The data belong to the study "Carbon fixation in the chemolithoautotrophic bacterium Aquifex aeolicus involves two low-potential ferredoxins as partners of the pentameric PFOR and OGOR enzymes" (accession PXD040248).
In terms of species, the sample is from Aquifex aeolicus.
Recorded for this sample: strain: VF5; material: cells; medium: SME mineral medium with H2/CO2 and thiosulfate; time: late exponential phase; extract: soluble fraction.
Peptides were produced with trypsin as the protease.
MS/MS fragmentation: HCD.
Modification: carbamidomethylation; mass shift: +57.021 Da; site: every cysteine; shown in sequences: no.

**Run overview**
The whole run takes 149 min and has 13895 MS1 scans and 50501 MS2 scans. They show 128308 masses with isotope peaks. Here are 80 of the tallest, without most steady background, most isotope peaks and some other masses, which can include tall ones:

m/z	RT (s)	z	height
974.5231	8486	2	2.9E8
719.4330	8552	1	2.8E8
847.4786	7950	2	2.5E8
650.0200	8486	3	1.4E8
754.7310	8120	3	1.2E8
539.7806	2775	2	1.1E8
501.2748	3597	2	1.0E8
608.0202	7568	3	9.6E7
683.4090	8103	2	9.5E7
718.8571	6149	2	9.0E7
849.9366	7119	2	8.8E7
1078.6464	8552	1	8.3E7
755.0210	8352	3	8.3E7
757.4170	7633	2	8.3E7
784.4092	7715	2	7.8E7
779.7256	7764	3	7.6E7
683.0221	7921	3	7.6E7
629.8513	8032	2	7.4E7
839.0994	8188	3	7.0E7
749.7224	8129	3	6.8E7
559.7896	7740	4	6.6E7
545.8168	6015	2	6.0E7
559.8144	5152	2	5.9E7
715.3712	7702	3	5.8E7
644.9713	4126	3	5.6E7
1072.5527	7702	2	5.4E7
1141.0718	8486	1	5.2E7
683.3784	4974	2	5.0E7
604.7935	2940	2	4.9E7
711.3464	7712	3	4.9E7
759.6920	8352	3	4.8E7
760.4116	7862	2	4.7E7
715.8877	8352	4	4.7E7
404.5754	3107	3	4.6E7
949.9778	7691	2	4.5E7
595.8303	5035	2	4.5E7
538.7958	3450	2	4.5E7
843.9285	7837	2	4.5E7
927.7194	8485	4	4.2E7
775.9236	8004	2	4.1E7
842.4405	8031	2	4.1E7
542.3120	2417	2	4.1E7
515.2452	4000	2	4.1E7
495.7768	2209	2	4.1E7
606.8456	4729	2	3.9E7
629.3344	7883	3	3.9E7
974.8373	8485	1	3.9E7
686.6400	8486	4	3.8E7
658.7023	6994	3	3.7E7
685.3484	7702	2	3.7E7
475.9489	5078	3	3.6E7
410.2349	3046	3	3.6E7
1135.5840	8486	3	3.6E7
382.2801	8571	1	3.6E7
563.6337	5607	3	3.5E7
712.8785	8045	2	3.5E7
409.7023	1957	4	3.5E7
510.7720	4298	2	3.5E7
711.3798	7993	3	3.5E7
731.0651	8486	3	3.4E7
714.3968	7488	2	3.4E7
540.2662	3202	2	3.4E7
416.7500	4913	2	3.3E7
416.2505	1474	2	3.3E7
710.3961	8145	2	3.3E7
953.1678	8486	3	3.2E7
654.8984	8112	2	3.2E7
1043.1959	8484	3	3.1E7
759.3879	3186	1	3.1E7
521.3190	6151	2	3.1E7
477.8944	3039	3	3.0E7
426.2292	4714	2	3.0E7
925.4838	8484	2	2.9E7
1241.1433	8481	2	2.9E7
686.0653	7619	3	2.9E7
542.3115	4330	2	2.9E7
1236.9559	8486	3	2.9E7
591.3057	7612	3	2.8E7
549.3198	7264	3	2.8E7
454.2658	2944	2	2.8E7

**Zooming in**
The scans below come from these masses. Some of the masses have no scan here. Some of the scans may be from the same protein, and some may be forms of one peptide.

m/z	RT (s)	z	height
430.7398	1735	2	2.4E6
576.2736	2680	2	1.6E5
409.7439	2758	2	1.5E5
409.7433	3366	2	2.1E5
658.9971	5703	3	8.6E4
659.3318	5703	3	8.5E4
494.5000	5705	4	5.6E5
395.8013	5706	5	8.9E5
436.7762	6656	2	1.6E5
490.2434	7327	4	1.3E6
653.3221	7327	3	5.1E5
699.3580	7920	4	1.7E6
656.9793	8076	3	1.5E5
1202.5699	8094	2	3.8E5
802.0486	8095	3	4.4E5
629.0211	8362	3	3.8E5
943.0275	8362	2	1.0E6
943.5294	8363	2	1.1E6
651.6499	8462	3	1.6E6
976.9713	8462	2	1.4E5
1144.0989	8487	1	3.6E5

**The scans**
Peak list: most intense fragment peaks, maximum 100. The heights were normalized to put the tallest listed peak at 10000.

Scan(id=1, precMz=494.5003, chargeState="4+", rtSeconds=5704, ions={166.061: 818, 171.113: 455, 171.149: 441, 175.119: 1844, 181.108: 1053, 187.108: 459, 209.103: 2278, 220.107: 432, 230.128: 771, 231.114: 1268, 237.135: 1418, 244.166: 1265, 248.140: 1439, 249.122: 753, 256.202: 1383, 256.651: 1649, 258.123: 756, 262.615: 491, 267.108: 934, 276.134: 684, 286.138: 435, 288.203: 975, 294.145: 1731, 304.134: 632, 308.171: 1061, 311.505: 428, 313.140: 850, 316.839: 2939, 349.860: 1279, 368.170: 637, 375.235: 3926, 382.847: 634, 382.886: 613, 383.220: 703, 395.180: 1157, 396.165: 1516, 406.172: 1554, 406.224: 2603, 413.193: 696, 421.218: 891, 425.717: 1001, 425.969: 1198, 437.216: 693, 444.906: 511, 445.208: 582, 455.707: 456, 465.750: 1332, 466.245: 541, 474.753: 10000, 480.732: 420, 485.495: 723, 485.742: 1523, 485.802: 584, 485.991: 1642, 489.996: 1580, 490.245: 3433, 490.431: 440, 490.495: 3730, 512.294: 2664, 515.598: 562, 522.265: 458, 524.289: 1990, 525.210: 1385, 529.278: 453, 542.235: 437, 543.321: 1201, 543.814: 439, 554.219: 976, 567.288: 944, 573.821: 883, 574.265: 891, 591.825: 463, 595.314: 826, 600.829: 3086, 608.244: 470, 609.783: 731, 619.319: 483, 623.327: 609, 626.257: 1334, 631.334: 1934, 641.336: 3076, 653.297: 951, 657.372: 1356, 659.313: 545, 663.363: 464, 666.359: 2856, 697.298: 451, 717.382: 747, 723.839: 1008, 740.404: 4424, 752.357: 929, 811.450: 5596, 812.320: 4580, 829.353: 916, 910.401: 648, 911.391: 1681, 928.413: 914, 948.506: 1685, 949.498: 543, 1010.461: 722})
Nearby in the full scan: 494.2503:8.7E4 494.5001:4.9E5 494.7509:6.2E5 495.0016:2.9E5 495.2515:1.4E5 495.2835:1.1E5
Peptide call: QFHETADVVHAVEHSLR
Est. probability: 99%
Peak identities:
m/z 171.113: internal-AV
m/z 175.119: y1
m/z 181.108: internal-HA-CO
m/z 209.103: internal-HA
m/z 237.135: internal-VH
m/z 248.140: a2
m/z 256.651: y4^2
m/z 258.123: b2-H2O
m/z 262.615: b4-H2O^2
m/z 267.108: internal-HE
m/z 276.134: b2
m/z 286.138: internal-ADV
m/z 288.203: y2
m/z 308.171: internal-VHA
m/z 313.140: b5-H2O^2
m/z 316.839: y8^3
m/z 349.860: y9^3
m/z 375.235: y3
m/z 382.886: y10^3
m/z 383.220: y10^3 13C
m/z 395.180: b3-H2O
m/z 396.165: b3-NH3
m/z 406.172: b7-H2O^2
m/z 406.224: y7^2
m/z 413.193: b3
m/z 425.717: y15^4
m/z 425.969: y15^4 13C
m/z 437.216: internal-HAVE
m/z 444.906: y12^3
m/z 455.707: b8-H2O^2
m/z 465.750: y8-H2O^2
m/z 466.245: y8-NH3^2
m/z 474.753: y8^2
m/z 489.996: precursor-H2O^4
m/z 490.245: precursor-NH3^4
m/z 490.495: precursor-NH3^4 13C
m/z 512.294: y4
m/z 524.289: y9^2
m/z 525.210: b4-NH3
m/z 542.235: b4
m/z 567.288: y15^3
m/z 573.821: y10^2
m/z 574.265: b10-NH3^2
m/z 609.783: b11-NH3^2
m/z 623.327: y5-H2O
m/z 626.257: b5-NH3
m/z 631.334: y11^2
m/z 641.336: y5
m/z 659.313: b12-NH3^2
m/z 697.298: b6-NH3
m/z 717.382: y13^2
m/z 723.839: b13-NH3^2
m/z 740.404: y6
m/z 812.320: b7-NH3
m/z 829.353: b7
m/z 910.401: b8-H2O
m/z 911.391: b8-NH3
m/z 928.413: b8
m/z 948.506: y8
m/z 1010.461: b9-NH3

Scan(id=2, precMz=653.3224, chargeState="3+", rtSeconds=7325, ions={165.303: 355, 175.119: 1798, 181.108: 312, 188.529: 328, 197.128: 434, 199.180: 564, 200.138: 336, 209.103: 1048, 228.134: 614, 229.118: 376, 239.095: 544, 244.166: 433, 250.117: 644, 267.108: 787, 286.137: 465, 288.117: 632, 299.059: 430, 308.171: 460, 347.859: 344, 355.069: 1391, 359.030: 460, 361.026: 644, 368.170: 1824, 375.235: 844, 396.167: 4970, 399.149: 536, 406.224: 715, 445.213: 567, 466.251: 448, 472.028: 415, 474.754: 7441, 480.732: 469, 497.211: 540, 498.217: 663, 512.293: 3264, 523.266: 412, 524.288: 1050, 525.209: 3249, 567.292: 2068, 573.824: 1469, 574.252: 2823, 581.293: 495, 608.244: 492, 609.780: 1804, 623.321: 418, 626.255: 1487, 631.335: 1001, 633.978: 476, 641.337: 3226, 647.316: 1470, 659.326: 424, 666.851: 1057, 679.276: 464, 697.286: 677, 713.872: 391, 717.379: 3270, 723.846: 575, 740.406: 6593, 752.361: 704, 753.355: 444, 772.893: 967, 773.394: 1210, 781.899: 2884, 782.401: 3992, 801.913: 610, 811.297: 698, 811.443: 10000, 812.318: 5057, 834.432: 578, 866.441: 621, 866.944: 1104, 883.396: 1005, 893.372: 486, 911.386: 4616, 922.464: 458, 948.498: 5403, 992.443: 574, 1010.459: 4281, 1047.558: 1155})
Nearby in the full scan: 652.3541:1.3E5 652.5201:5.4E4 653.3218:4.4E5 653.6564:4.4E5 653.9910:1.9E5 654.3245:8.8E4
Compared with scan 1, this peptide measures about 17.03 Da lighter. Recurring here: scan 1's y7^2, y8, y8^2, y9^2, y10^2, y11^2, y13^2 and y15^3. Shifted by that mass: scan 1's b3 to 396.167, b4 to 525.209, b7 to 812.318, b8 to 911.386.
Peptide call: (-17.03)-QFHETADVVHAVEHSLR
Est. probability: 99%
Peak identities:
m/z 175.119: y1
m/z 181.108: internal-HA-CO
m/z 209.103: internal-HA
m/z 229.118: internal-VE
m/z 267.108: internal-HE
m/z 288.117: internal-TAD
m/z 308.171: internal-VHA
m/z 368.170: a3
m/z 375.235: y3
m/z 396.167: b3
m/z 406.224: y7^2
m/z 474.754: y8^2
m/z 497.211: a4
m/z 512.293: y4
m/z 524.288: y9^2
m/z 525.209: b4
m/z 567.292: y15^3
m/z 573.824: y10^2
m/z 608.244: b5-H2O
m/z 609.780: b11^2
m/z 623.321: y5-H2O
m/z 626.255: b5
m/z 631.335: y11^2
m/z 641.337: y5
m/z 647.316: precursor-H2O^3
m/z 666.851: y12^2
m/z 679.276: b6-H2O
m/z 697.286: b6
m/z 717.379: y13^2
m/z 740.406: y6
m/z 772.893: y14-H2O^2
m/z 773.394: y14-NH3^2
m/z 781.899: y14^2
m/z 782.401: y14^2 13C
m/z 811.443: y7
m/z 812.318: b7
m/z 883.396: a8
m/z 893.372: b8-H2O
m/z 911.386: b8
m/z 948.498: y8
m/z 992.443: b9-H2O
m/z 1010.459: b9
m/z 1047.558: y9

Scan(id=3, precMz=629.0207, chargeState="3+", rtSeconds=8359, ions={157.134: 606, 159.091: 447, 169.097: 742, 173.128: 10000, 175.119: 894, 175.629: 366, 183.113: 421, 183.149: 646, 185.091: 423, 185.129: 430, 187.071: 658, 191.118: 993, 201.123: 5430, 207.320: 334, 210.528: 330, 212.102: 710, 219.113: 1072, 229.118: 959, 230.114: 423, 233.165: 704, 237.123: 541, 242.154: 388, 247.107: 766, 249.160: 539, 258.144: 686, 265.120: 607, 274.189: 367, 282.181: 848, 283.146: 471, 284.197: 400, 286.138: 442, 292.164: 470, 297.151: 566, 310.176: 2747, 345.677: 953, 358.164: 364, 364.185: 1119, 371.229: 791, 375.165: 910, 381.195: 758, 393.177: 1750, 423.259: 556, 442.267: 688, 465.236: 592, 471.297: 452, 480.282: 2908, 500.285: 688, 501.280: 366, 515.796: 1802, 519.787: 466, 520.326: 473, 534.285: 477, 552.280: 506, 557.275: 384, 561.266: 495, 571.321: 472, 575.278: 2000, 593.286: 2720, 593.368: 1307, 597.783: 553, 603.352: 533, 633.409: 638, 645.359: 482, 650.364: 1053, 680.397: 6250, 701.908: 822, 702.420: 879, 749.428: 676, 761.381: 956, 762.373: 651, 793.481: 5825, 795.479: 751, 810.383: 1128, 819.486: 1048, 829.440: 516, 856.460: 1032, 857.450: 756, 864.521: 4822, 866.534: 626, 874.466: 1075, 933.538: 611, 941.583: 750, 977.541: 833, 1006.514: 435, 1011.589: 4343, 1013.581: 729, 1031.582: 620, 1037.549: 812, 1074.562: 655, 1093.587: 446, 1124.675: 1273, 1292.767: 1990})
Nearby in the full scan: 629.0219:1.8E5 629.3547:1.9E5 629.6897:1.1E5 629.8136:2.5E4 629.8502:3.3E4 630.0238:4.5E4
Peptide call: TVYTQPALFAISLGIYK
Est. probability: 99%
Peak identities:
m/z 157.134: internal-AL-CO
m/z 169.097: internal-PA
m/z 173.128: a2
m/z 183.113: b2-H2O
m/z 185.129: internal-AL
m/z 191.118: internal-FA-CO
m/z 201.123: b2
m/z 212.102: internal-TQ-H2O
m/z 219.113: internal-FA
m/z 230.114: internal-TQ
m/z 237.123: internal-YT-CO
m/z 247.107: internal-YT-H2O
m/z 258.144: internal-SLG
m/z 265.120: internal-YT
m/z 282.181: internal-PAL
m/z 284.197: internal-LGI
m/z 292.164: y2-H2O
m/z 310.176: y2
m/z 364.185: b3
m/z 371.229: internal-ISLG
m/z 375.165: internal-YTQ-H2O
m/z 393.177: internal-YTQ
m/z 423.259: y3
m/z 465.236: b4
m/z 480.282: y4
m/z 500.285: internal-PALFA
m/z 575.278: b5-H2O
m/z 593.286: b5
m/z 593.368: y5
m/z 680.397: y6
m/z 701.908: y13-H2O^2
m/z 761.381: b7
m/z 793.481: y7
m/z 856.460: b8-H2O
m/z 857.450: b8-NH3
m/z 864.521: y8
m/z 874.466: b8
m/z 1011.589: y9
m/z 1074.562: b10-H2O
m/z 1124.675: y10
m/z 1292.767: y12

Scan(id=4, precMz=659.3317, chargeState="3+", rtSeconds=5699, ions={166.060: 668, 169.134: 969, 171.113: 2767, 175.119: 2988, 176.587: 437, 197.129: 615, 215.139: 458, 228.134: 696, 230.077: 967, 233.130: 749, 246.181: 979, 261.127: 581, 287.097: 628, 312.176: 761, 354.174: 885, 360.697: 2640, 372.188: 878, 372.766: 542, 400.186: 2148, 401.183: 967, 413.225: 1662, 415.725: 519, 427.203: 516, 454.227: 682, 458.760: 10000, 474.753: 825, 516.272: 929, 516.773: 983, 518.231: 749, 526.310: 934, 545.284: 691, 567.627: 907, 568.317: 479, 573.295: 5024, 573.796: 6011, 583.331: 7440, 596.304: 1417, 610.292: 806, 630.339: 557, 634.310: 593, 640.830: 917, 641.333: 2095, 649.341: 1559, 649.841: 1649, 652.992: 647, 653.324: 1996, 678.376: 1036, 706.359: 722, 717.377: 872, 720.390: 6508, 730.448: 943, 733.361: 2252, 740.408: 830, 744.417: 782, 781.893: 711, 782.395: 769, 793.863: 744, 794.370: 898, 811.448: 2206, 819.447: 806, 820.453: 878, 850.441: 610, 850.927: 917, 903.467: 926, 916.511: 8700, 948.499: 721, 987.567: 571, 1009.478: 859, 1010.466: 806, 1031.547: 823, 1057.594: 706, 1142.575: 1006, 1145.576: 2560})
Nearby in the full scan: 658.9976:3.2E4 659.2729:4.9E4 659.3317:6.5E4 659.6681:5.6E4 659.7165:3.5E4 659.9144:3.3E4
Peptide call: QFHETADVVHAVEHSLR picked at isotope +1
Est. probability: 90%
Peak identities:
m/z 175.119: y1
m/z 474.753: y8^2
m/z 641.333: y5
m/z 652.992: precursor-H2O^3
m/z 653.324: precursor-NH3^3
m/z 717.377: y13^2
m/z 740.408: y6
m/z 781.893: y14^2
m/z 782.395: y14^2 13C
m/z 811.448: y7
m/z 850.441: y15^2
m/z 948.499: y8
m/z 1009.478: b9-H2O
m/z 1010.466: b9-NH3

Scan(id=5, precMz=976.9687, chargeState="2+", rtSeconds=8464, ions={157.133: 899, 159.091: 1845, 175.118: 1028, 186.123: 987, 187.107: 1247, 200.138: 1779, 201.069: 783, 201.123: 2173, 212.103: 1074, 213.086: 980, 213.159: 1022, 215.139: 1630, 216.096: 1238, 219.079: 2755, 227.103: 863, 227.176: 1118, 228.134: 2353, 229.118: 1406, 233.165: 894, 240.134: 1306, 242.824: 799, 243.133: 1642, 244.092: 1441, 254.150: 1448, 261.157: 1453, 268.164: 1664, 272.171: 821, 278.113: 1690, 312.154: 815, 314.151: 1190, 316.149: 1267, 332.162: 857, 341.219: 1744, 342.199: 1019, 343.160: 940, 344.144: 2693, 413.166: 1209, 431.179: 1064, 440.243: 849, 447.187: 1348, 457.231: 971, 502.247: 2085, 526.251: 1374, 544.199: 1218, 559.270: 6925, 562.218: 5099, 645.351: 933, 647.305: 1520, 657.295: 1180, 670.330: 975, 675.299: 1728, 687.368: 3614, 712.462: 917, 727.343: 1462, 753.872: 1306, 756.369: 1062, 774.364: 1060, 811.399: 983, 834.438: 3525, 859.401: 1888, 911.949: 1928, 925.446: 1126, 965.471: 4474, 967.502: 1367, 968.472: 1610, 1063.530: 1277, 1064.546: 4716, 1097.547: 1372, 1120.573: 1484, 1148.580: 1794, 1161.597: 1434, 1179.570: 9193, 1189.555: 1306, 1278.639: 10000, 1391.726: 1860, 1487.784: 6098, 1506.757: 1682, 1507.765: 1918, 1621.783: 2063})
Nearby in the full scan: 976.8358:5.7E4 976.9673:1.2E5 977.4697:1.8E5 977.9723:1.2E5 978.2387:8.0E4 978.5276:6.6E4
Peptide call: MSLDDIVDVMFKGPEEK
Est. probability: 99%
Peak identities:
m/z 186.123: internal-KG
m/z 201.069: b2-H2O
m/z 201.123: internal-SL
m/z 213.159: internal-IV
m/z 219.079: b2
m/z 227.103: internal-PE
m/z 229.118: internal-LD
m/z 314.151: b3-H2O
m/z 316.149: internal-SLD
m/z 332.162: b3
m/z 344.144: internal-LDD
m/z 413.166: internal-GPEE
m/z 431.179: internal-SLDD
m/z 447.187: b4
m/z 457.231: internal-LDDI
m/z 502.247: y4
m/z 544.199: b5-H2O
m/z 559.270: y5
m/z 562.218: b5
m/z 647.305: a6
m/z 657.295: b6-H2O
m/z 670.330: y6-NH3
m/z 675.299: b6
m/z 687.368: y6
m/z 753.872: y13^2
m/z 756.369: b7-H2O
m/z 774.364: b7
m/z 811.399: y14^2
m/z 834.438: y7
m/z 965.471: y8
m/z 968.472: precursor-NH3^2
m/z 1064.546: y9
m/z 1179.570: y10
m/z 1278.639: y11
m/z 1391.726: y12
m/z 1506.757: y13
m/z 1507.765: y13 13C
m/z 1621.783: y14

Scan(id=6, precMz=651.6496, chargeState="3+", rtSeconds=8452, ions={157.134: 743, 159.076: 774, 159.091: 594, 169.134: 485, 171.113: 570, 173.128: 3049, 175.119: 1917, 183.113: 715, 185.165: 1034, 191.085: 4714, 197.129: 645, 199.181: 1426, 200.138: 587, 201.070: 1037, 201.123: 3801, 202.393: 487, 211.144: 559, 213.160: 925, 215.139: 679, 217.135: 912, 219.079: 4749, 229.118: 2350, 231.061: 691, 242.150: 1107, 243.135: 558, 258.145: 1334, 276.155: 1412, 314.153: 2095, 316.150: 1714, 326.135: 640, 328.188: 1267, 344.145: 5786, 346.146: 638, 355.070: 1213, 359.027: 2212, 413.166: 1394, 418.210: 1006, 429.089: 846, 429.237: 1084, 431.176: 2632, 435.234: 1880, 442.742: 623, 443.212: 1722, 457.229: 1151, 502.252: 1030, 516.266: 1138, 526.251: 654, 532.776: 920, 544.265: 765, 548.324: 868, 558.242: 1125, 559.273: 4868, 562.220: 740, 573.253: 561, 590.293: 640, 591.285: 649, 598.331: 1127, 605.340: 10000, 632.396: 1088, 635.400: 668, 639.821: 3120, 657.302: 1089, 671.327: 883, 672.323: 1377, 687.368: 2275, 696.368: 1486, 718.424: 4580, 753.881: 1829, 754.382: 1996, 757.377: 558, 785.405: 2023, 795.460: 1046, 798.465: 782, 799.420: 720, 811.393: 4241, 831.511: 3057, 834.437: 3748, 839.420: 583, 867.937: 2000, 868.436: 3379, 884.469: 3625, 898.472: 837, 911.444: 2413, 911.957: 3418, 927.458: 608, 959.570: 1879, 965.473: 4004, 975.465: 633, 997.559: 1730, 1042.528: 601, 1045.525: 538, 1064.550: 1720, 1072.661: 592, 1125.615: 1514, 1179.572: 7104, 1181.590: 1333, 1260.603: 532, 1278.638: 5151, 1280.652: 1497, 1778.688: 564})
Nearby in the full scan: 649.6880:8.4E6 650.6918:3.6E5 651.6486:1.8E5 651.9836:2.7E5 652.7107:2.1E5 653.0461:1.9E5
Same neutral mass as scan 5, at another charge and at about the same time. Shared peaks include scan 5's y6, y7, y8, y9, y10, y11, y13^2 and y14^2.
Peptide call: MSLDDIVDVMFKGPEEK
Est. probability: 99%
Peak identities:
m/z 191.085: a2
m/z 201.070: b2-H2O
m/z 219.079: b2
m/z 258.145: y2-H2O
m/z 276.155: y2
m/z 314.153: b3-H2O
m/z 316.150: internal-SLD
m/z 328.188: internal-DIV
m/z 344.145: internal-LDD
m/z 346.146: internal-DVM
m/z 413.166: internal-GPEE
m/z 431.176: internal-SLDD
m/z 443.212: internal-DDIV
m/z 457.229: internal-LDDI
m/z 502.252: y4
m/z 532.776: y9^2
m/z 559.273: y5
m/z 562.220: b5
m/z 590.293: y10^2
m/z 639.821: y11^2
m/z 687.368: y6
m/z 696.368: y12^2
m/z 753.881: y13^2
m/z 754.382: y13^2 13C
m/z 811.393: y14^2
m/z 834.437: y7
m/z 867.937: y15^2
m/z 868.436: y15^2 13C
m/z 911.444: y16^2
m/z 965.473: y8
m/z 1064.550: y9
m/z 1179.572: y10
m/z 1278.638: y11

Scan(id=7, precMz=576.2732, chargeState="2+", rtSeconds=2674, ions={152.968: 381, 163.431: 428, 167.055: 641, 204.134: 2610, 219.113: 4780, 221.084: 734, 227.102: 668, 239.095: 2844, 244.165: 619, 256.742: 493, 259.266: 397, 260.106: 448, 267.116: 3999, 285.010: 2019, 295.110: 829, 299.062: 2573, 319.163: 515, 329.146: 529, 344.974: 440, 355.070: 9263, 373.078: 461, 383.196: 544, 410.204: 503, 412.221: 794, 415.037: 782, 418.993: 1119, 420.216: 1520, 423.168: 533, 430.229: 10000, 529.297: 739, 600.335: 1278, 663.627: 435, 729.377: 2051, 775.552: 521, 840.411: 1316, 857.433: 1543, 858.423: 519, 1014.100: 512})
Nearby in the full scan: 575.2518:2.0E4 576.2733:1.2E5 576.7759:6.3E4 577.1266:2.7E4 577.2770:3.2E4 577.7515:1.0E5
Peptide call: YMQEAVPEGK
Est. probability: 99%
Peak identities:
m/z 204.134: y2
m/z 227.102: internal-PE
m/z 260.106: internal-MQ
m/z 267.116: a2
m/z 295.110: b2
m/z 329.146: internal-QEA
m/z 412.221: y4-H2O
m/z 420.216: y8-H2O^2
m/z 423.168: b3
m/z 430.229: y4
m/z 529.297: y5
m/z 600.335: y6
m/z 729.377: y7
m/z 840.411: y8-NH3
m/z 857.433: y8

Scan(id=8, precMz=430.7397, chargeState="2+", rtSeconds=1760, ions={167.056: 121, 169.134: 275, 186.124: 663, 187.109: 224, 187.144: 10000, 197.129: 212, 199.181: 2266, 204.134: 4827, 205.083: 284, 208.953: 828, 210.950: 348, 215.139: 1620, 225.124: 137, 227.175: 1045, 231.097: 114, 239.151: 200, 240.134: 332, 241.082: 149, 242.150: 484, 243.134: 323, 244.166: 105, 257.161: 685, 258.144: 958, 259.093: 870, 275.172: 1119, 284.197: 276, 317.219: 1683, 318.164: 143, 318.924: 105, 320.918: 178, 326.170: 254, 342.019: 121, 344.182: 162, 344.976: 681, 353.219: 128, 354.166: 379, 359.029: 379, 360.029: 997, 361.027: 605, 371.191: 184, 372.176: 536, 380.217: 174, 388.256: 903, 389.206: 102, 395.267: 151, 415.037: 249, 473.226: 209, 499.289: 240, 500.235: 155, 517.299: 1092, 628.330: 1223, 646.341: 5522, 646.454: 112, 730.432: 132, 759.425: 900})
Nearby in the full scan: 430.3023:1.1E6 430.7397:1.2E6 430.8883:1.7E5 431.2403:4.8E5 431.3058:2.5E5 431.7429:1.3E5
Peptide call: TLEEIQK
Est. probability: 70%
Could also be: TLEEIAGK (confidence 5%)
The evidence is split between these peptides.
Peak identities for the first candidate:
m/z 187.144: a2
m/z 197.129: b2-H2O
m/z 215.139: b2
m/z 225.124: internal-LE-H2O
m/z 231.097: internal-EE-CO
m/z 241.082: internal-EE-H2O
m/z 242.150: internal-IQ
m/z 243.134: internal-LE
m/z 257.161: y2-H2O
m/z 258.144: y2-NH3
m/z 259.093: internal-EE
m/z 275.172: y2
m/z 326.170: b3-H2O
m/z 344.182: b3
m/z 354.166: internal-LEE-H2O
m/z 371.191: internal-EIQ
m/z 372.176: internal-LEE
m/z 380.217: y6^2
m/z 388.256: y3
m/z 473.226: b4
m/z 499.289: y4-H2O
m/z 500.235: internal-EEIQ
m/z 517.299: y4
m/z 628.330: y5-H2O
m/z 646.341: y5
m/z 759.425: y6

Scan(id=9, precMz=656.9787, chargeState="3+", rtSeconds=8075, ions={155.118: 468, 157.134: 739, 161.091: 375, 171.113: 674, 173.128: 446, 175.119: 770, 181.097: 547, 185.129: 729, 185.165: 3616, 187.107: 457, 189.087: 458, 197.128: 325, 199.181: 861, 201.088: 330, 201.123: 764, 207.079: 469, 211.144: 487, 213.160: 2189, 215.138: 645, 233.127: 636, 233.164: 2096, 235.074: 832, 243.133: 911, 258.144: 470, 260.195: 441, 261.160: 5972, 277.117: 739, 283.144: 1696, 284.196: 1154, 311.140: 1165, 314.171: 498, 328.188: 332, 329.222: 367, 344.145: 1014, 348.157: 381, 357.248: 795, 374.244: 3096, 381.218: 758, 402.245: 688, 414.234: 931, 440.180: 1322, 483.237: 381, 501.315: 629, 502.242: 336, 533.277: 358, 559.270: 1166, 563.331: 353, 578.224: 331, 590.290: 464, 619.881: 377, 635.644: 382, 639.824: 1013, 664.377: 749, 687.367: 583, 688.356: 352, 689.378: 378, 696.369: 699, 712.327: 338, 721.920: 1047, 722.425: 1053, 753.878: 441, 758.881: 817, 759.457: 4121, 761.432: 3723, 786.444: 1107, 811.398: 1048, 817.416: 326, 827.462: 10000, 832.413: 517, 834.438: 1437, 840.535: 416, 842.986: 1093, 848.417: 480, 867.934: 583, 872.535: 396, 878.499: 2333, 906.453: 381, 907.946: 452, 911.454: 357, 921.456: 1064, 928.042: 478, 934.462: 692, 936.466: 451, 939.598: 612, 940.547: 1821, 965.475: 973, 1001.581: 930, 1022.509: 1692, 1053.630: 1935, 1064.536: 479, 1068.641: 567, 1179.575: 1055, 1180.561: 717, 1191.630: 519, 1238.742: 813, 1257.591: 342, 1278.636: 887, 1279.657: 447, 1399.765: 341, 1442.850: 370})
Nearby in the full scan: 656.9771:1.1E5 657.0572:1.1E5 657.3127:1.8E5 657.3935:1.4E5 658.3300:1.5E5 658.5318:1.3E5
Against scan 6, the neutral mass is about 15.99 Da heavier. Recurring here: that scan's y10^2, y11, y11^2, y12^2, y13^2, y14^2, y15^2 and y16^2. Moved by the same mass: scan 6's b2 to 235.074.
Peptide call: M(+15.99)SLDDIVDVMFKGPEEK
Est. probability: 90%
Peak identities:
m/z 207.079: a2
m/z 235.074: b2
m/z 258.144: y2-H2O
m/z 348.157: b3
m/z 483.237: y8^2
m/z 502.242: y4
m/z 559.270: y5
m/z 578.224: b5
m/z 590.290: y10^2
m/z 635.644: precursor-CH4SO^3
m/z 639.824: y11^2
m/z 687.367: y6
m/z 696.369: y12^2
m/z 753.878: y13^2
m/z 811.398: y14^2
m/z 817.416: y7-NH3
m/z 834.438: y7
m/z 867.934: y15^2
m/z 911.454: y16^2
m/z 965.475: y8
m/z 1064.536: y9
m/z 1179.575: y10
m/z 1278.636: y11
Probable second peptide in the scan: IFIIPVEDVIR (2+, m/z 657.39): y1 175.119, b2 261.160, b3 374.244, y7 827.462, y8 940.547, y9 1053.630

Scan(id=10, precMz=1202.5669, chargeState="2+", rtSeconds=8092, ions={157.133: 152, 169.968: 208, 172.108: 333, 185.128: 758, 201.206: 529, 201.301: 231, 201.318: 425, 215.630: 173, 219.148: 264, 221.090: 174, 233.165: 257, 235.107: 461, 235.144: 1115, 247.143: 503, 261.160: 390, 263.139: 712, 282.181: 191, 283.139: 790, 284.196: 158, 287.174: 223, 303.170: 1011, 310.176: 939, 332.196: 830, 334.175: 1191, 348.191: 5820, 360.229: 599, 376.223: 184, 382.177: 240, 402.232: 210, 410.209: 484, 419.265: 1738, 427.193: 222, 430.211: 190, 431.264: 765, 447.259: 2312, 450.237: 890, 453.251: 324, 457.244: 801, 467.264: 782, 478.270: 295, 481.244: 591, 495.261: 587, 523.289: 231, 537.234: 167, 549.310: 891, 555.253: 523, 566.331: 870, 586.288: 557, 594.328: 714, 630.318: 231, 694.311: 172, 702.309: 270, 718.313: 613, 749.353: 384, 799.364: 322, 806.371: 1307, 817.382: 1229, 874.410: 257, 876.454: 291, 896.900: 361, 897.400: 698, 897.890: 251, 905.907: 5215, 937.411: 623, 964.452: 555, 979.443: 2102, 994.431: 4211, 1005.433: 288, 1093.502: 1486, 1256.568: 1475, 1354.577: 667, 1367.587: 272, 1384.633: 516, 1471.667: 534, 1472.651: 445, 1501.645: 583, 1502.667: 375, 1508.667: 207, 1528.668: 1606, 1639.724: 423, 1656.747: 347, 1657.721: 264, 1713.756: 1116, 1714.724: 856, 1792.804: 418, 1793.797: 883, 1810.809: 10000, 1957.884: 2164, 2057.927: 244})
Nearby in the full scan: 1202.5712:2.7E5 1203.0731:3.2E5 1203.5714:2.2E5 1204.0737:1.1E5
Peptide call: LAYVFPGQGSQYVGMGYEFYK
Est. probability: 99%
Peak identities:
m/z 157.133: a2
m/z 185.128: b2
m/z 219.148: internal-VF-CO
m/z 221.090: internal-GY
m/z 235.107: internal-AY
m/z 235.144: internal-YV-CO
m/z 247.143: internal-VF
m/z 263.139: internal-YV
m/z 283.139: internal-PGQ
m/z 310.176: y2
m/z 334.175: internal-AYV
m/z 348.191: b3
m/z 410.209: internal-YVF
m/z 419.265: a4
m/z 427.193: internal-PGQGS
m/z 430.211: internal-FPGQ
m/z 447.259: b4
m/z 457.244: y3
m/z 481.244: internal-AYVF
m/z 555.253: internal-PGQGSQ
m/z 566.331: a5
m/z 586.288: y4
m/z 594.328: b5
m/z 749.353: y5
m/z 806.371: y6
m/z 876.454: b8
m/z 896.900: y16-H2O^2
m/z 897.400: y16-NH3^2
m/z 905.907: y16^2
m/z 937.411: y7
m/z 979.443: y17^2
m/z 994.431: y8
m/z 1093.502: y9
m/z 1256.568: y10
m/z 1367.587: y11-NH3
m/z 1384.633: y11
m/z 1471.667: y12
m/z 1528.668: y13
m/z 1656.747: y14
m/z 1713.756: y15
m/z 1792.804: y16-H2O
m/z 1793.797: y16-NH3
m/z 1810.809: y16
m/z 1957.884: y17

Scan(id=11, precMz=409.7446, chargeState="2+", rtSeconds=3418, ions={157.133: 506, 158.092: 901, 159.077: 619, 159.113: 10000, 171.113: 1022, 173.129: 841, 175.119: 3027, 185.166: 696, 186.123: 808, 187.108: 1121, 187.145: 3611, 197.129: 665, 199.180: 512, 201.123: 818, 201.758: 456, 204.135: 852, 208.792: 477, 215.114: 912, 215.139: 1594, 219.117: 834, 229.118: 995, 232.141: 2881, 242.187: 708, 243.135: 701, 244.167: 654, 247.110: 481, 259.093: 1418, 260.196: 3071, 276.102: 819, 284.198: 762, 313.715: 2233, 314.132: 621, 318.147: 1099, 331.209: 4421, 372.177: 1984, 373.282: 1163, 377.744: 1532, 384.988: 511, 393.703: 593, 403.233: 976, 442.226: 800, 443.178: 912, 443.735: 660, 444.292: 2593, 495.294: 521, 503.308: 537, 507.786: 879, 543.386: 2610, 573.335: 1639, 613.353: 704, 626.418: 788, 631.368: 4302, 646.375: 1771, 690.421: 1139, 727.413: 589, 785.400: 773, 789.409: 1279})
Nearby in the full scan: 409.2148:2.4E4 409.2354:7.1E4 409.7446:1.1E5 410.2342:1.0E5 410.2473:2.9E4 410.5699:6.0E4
Peptide call: GAM(+15.99)VAILK
Est. probability: 90%
Peak identities:
m/z 242.187: y2-H2O
m/z 260.196: y2
m/z 276.102: b3
m/z 373.282: y3
m/z 377.744: precursor-CH4SO^2
m/z 495.294: b6-CH4SO
m/z 543.386: y5
m/z 690.421: y6
Probable second peptide in the scan: TLKPSEELVGR (3+, m/z 410.23): y1 175.119, b2 215.139, y2 232.141, y3 331.209, y4 444.292, y5 573.335, b7 785.400, y7 789.409

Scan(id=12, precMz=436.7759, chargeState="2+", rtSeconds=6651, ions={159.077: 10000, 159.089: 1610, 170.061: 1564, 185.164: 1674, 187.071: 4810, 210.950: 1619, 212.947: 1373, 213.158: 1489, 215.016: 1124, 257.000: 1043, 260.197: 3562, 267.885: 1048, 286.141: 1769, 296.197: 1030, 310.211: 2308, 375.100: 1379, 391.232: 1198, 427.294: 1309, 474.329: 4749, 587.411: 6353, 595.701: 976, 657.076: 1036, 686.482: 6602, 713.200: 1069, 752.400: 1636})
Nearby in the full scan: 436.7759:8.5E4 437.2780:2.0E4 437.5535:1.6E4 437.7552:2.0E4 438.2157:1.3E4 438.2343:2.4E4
Peptide call: GEIVLTIK
Est. probability: 35%
Could also be: GEVILTIK (confidence 5%)
These differ by one swap of neighbours.
Peak identities for the first candidate:
m/z 159.077: a2
m/z 185.164: internal-IV-CO
m/z 187.071: b2
m/z 213.158: internal-IV
m/z 260.197: y2
m/z 427.294: internal-IVLT
m/z 474.329: y4
m/z 686.482: y6

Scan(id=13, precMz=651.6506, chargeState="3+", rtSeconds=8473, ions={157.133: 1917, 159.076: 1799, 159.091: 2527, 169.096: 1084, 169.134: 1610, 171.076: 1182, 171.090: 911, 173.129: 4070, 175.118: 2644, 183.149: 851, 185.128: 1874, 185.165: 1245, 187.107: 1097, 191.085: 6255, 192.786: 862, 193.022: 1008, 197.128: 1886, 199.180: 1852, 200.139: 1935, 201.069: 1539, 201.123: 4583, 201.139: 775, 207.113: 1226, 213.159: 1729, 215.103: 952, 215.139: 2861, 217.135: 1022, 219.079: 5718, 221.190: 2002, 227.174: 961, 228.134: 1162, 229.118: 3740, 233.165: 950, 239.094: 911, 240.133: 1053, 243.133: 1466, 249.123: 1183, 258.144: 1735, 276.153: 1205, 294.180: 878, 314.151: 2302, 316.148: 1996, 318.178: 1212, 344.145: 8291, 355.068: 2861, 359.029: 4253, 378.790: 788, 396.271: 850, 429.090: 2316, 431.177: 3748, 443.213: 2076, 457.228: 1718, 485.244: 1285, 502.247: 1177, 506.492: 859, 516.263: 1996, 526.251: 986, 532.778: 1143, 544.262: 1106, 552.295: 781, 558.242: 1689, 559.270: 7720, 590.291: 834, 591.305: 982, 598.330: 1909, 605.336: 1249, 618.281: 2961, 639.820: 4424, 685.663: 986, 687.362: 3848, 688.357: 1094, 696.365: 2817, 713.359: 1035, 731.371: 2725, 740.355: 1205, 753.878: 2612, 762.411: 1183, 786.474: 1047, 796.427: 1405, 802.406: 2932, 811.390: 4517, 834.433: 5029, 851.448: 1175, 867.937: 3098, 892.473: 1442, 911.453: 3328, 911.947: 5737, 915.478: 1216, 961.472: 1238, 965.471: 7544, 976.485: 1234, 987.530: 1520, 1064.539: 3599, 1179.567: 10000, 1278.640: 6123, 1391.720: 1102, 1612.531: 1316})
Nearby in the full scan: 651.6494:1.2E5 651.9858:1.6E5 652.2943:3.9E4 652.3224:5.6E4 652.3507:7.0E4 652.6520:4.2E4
Same precursor as scan 6 and at about the same time. Recurring here: scan 6's y10^2, y11, y11^2, y12^2, y13^2, y14^2, y15^2 and y16^2.
Peptide call: MSLDDIVDVMFKGPEEK
Est. probability: 99%
Peak identities:
m/z 191.085: a2
m/z 201.069: b2-H2O
m/z 219.079: b2
m/z 258.144: y2-H2O
m/z 276.153: y2
m/z 314.151: b3-H2O
m/z 316.148: internal-SLD
m/z 344.145: internal-LDD
m/z 431.177: internal-SLDD
m/z 443.213: internal-DDIV
m/z 457.228: internal-LDDI
m/z 502.247: y4
m/z 532.778: y9^2
m/z 559.270: y5
m/z 590.291: y10^2
m/z 639.820: y11^2
m/z 687.362: y6
m/z 696.365: y12^2
m/z 753.878: y13^2
m/z 811.390: y14^2
m/z 834.433: y7
m/z 867.937: y15^2
m/z 911.453: y16^2
m/z 911.947: y16^2 13C
m/z 965.471: y8
m/z 1064.539: y9
m/z 1179.567: y10
m/z 1278.640: y11
m/z 1391.720: y12

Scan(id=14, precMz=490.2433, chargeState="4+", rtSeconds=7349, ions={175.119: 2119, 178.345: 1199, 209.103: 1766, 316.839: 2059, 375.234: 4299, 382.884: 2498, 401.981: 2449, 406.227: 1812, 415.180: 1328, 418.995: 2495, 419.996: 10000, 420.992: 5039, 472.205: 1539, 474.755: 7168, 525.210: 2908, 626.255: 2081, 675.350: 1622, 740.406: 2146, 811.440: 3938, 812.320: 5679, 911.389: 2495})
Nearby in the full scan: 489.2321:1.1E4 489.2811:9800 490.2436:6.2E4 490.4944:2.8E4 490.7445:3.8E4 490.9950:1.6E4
Same neutral mass as scan 2, at another charge and at about the same time. The peaks in common include that scan's b7, b8, y1, y3, y6, y7, y7^2 and y8^2.
Peptide call: (-17.03)-QFHETADVVHAVEHSLR
Est. probability: 99%
Peak identities:
m/z 175.119: y1
m/z 209.103: internal-HA
m/z 316.839: y8^3
m/z 375.234: y3
m/z 382.884: y10^3
m/z 406.227: y7^2
m/z 474.755: y8^2
m/z 525.210: b4
m/z 626.255: b5
m/z 740.406: y6
m/z 811.440: y7
m/z 812.320: b7
m/z 911.389: b8

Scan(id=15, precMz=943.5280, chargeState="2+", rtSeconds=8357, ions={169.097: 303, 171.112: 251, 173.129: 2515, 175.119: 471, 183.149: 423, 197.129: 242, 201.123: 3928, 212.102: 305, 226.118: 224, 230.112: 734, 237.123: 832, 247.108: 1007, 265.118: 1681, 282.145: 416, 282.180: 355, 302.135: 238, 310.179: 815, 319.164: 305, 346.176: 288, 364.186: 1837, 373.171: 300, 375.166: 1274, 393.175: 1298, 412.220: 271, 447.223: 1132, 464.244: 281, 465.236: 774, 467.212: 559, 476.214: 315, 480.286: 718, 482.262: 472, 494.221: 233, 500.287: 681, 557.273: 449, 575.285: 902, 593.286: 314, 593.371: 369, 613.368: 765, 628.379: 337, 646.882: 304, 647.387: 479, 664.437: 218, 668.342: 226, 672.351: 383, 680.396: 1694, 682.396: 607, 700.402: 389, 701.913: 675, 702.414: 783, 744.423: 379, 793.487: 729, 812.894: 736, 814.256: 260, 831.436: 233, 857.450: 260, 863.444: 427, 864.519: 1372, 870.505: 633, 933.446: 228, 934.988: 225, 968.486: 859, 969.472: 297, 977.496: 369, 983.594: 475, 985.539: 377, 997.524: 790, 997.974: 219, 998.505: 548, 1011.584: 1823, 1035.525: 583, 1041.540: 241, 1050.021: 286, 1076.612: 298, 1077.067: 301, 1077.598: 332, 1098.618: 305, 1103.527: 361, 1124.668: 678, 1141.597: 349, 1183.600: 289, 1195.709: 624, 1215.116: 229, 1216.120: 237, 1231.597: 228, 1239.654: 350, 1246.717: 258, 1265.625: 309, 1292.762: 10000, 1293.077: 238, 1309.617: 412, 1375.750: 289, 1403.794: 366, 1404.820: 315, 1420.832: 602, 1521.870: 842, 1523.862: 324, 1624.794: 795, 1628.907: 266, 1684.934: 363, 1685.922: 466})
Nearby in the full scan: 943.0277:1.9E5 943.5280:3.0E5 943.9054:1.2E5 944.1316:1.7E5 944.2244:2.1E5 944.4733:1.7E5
Peptide call: TVYTQPALFAISLGIYK picked at isotope +1
Est. probability: 99%
Peak identities:
m/z 169.097: internal-PA
m/z 171.112: internal-LG
m/z 173.129: a2
m/z 201.123: b2
m/z 212.102: internal-TQ-H2O
m/z 226.118: internal-QP
m/z 230.112: internal-TQ
m/z 237.123: internal-YT-CO
m/z 247.108: internal-YT-H2O
m/z 265.118: internal-YT
m/z 282.180: internal-PAL
m/z 310.179: y2
m/z 346.176: b3-H2O
m/z 364.186: b3
m/z 375.166: internal-YTQ-H2O
m/z 393.175: internal-YTQ
m/z 447.223: b4-H2O
m/z 465.236: b4
m/z 480.286: y4
m/z 500.287: internal-PALFA
m/z 575.285: b5-H2O
m/z 593.286: b5
m/z 593.371: y5
m/z 613.368: internal-PALFAI
m/z 646.882: y12^2
m/z 647.387: y12^2 13C
m/z 680.396: y6
m/z 701.913: y13-H2O^2
m/z 702.414: y13-NH3^2
m/z 793.487: y7
m/z 857.450: b8-NH3
m/z 864.519: y8
m/z 1011.584: y9
m/z 1124.668: y10
m/z 1195.709: y11
m/z 1292.762: y12
m/z 1403.794: y13-NH3
m/z 1420.832: y13
m/z 1521.870: y14
m/z 1684.934: y15

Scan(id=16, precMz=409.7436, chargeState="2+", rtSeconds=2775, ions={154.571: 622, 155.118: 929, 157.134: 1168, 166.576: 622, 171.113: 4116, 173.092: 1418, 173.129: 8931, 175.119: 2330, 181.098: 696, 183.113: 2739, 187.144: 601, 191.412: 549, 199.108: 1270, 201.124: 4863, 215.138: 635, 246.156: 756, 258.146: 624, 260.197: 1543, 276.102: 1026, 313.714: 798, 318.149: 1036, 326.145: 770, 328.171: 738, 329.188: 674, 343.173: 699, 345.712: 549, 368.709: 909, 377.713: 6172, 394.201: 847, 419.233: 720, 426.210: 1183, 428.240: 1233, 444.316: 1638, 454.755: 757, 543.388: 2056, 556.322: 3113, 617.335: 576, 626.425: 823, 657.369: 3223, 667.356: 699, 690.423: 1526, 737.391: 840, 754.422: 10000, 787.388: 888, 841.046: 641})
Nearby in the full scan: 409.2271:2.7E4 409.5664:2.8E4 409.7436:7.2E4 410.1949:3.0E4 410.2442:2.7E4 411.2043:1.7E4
The same precursor as scan 11, but 11 min earlier. Shared peaks include that scan's b3, y2, y5 and y6.
Peptide call: GAM(+15.99)VAILK
Est. probability: 90%
Peak identities:
m/z 260.197: y2
m/z 276.102: b3
m/z 313.714: y6-CH4SO^2
m/z 345.712: y6^2
m/z 444.316: y4
m/z 543.388: y5
m/z 626.425: y6-CH4SO
m/z 690.423: y6

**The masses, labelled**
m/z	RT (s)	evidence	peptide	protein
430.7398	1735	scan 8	TLEEIQK (uncertain)	-
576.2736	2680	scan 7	YMQEAVPEGK	fabD
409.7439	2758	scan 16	GAM(+15.99)VAILK	fabD
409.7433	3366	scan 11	GAM(+15.99)VAILK	fabD
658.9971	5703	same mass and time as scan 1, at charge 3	QFHETADVVHAVEHSLR	fabD
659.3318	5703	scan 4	QFHETADVVHAVEHSLR picked at isotope +1	fabD
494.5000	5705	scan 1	QFHETADVVHAVEHSLR	fabD
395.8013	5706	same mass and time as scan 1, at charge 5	QFHETADVVHAVEHSLR	fabD
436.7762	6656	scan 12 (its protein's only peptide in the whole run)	GEIVLTIK (only a guess)	mobB, if the peptide is right (rests on one peptide)
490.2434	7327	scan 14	(-17.03)-QFHETADVVHAVEHSLR	fabD
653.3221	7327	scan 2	(-17.03)-QFHETADVVHAVEHSLR	fabD
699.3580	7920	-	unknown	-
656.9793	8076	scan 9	M(+15.99)SLDDIVDVMFKGPEEK	fabD
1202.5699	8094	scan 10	LAYVFPGQGSQYVGMGYEFYK	fabD
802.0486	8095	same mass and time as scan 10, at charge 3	LAYVFPGQGSQYVGMGYEFYK	fabD
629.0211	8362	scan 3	TVYTQPALFAISLGIYK	fabD
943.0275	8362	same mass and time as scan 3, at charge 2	TVYTQPALFAISLGIYK	fabD
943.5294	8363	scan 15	TVYTQPALFAISLGIYK picked at isotope +1	fabD
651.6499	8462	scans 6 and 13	MSLDDIVDVMFKGPEEK	fabD
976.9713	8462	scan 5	MSLDDIVDVMFKGPEEK	fabD
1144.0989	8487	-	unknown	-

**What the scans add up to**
- Scans 1, 2, 3, 4, 5, 6, 7, 9, 10, 11, 13, 14, 15 and 16: 6 peptides of Malonyl CoA-acyl carrier protein transacylase (fabD, O67041). These scans cover residues 17-71, 75-91 and 136-153 of its 326 residues.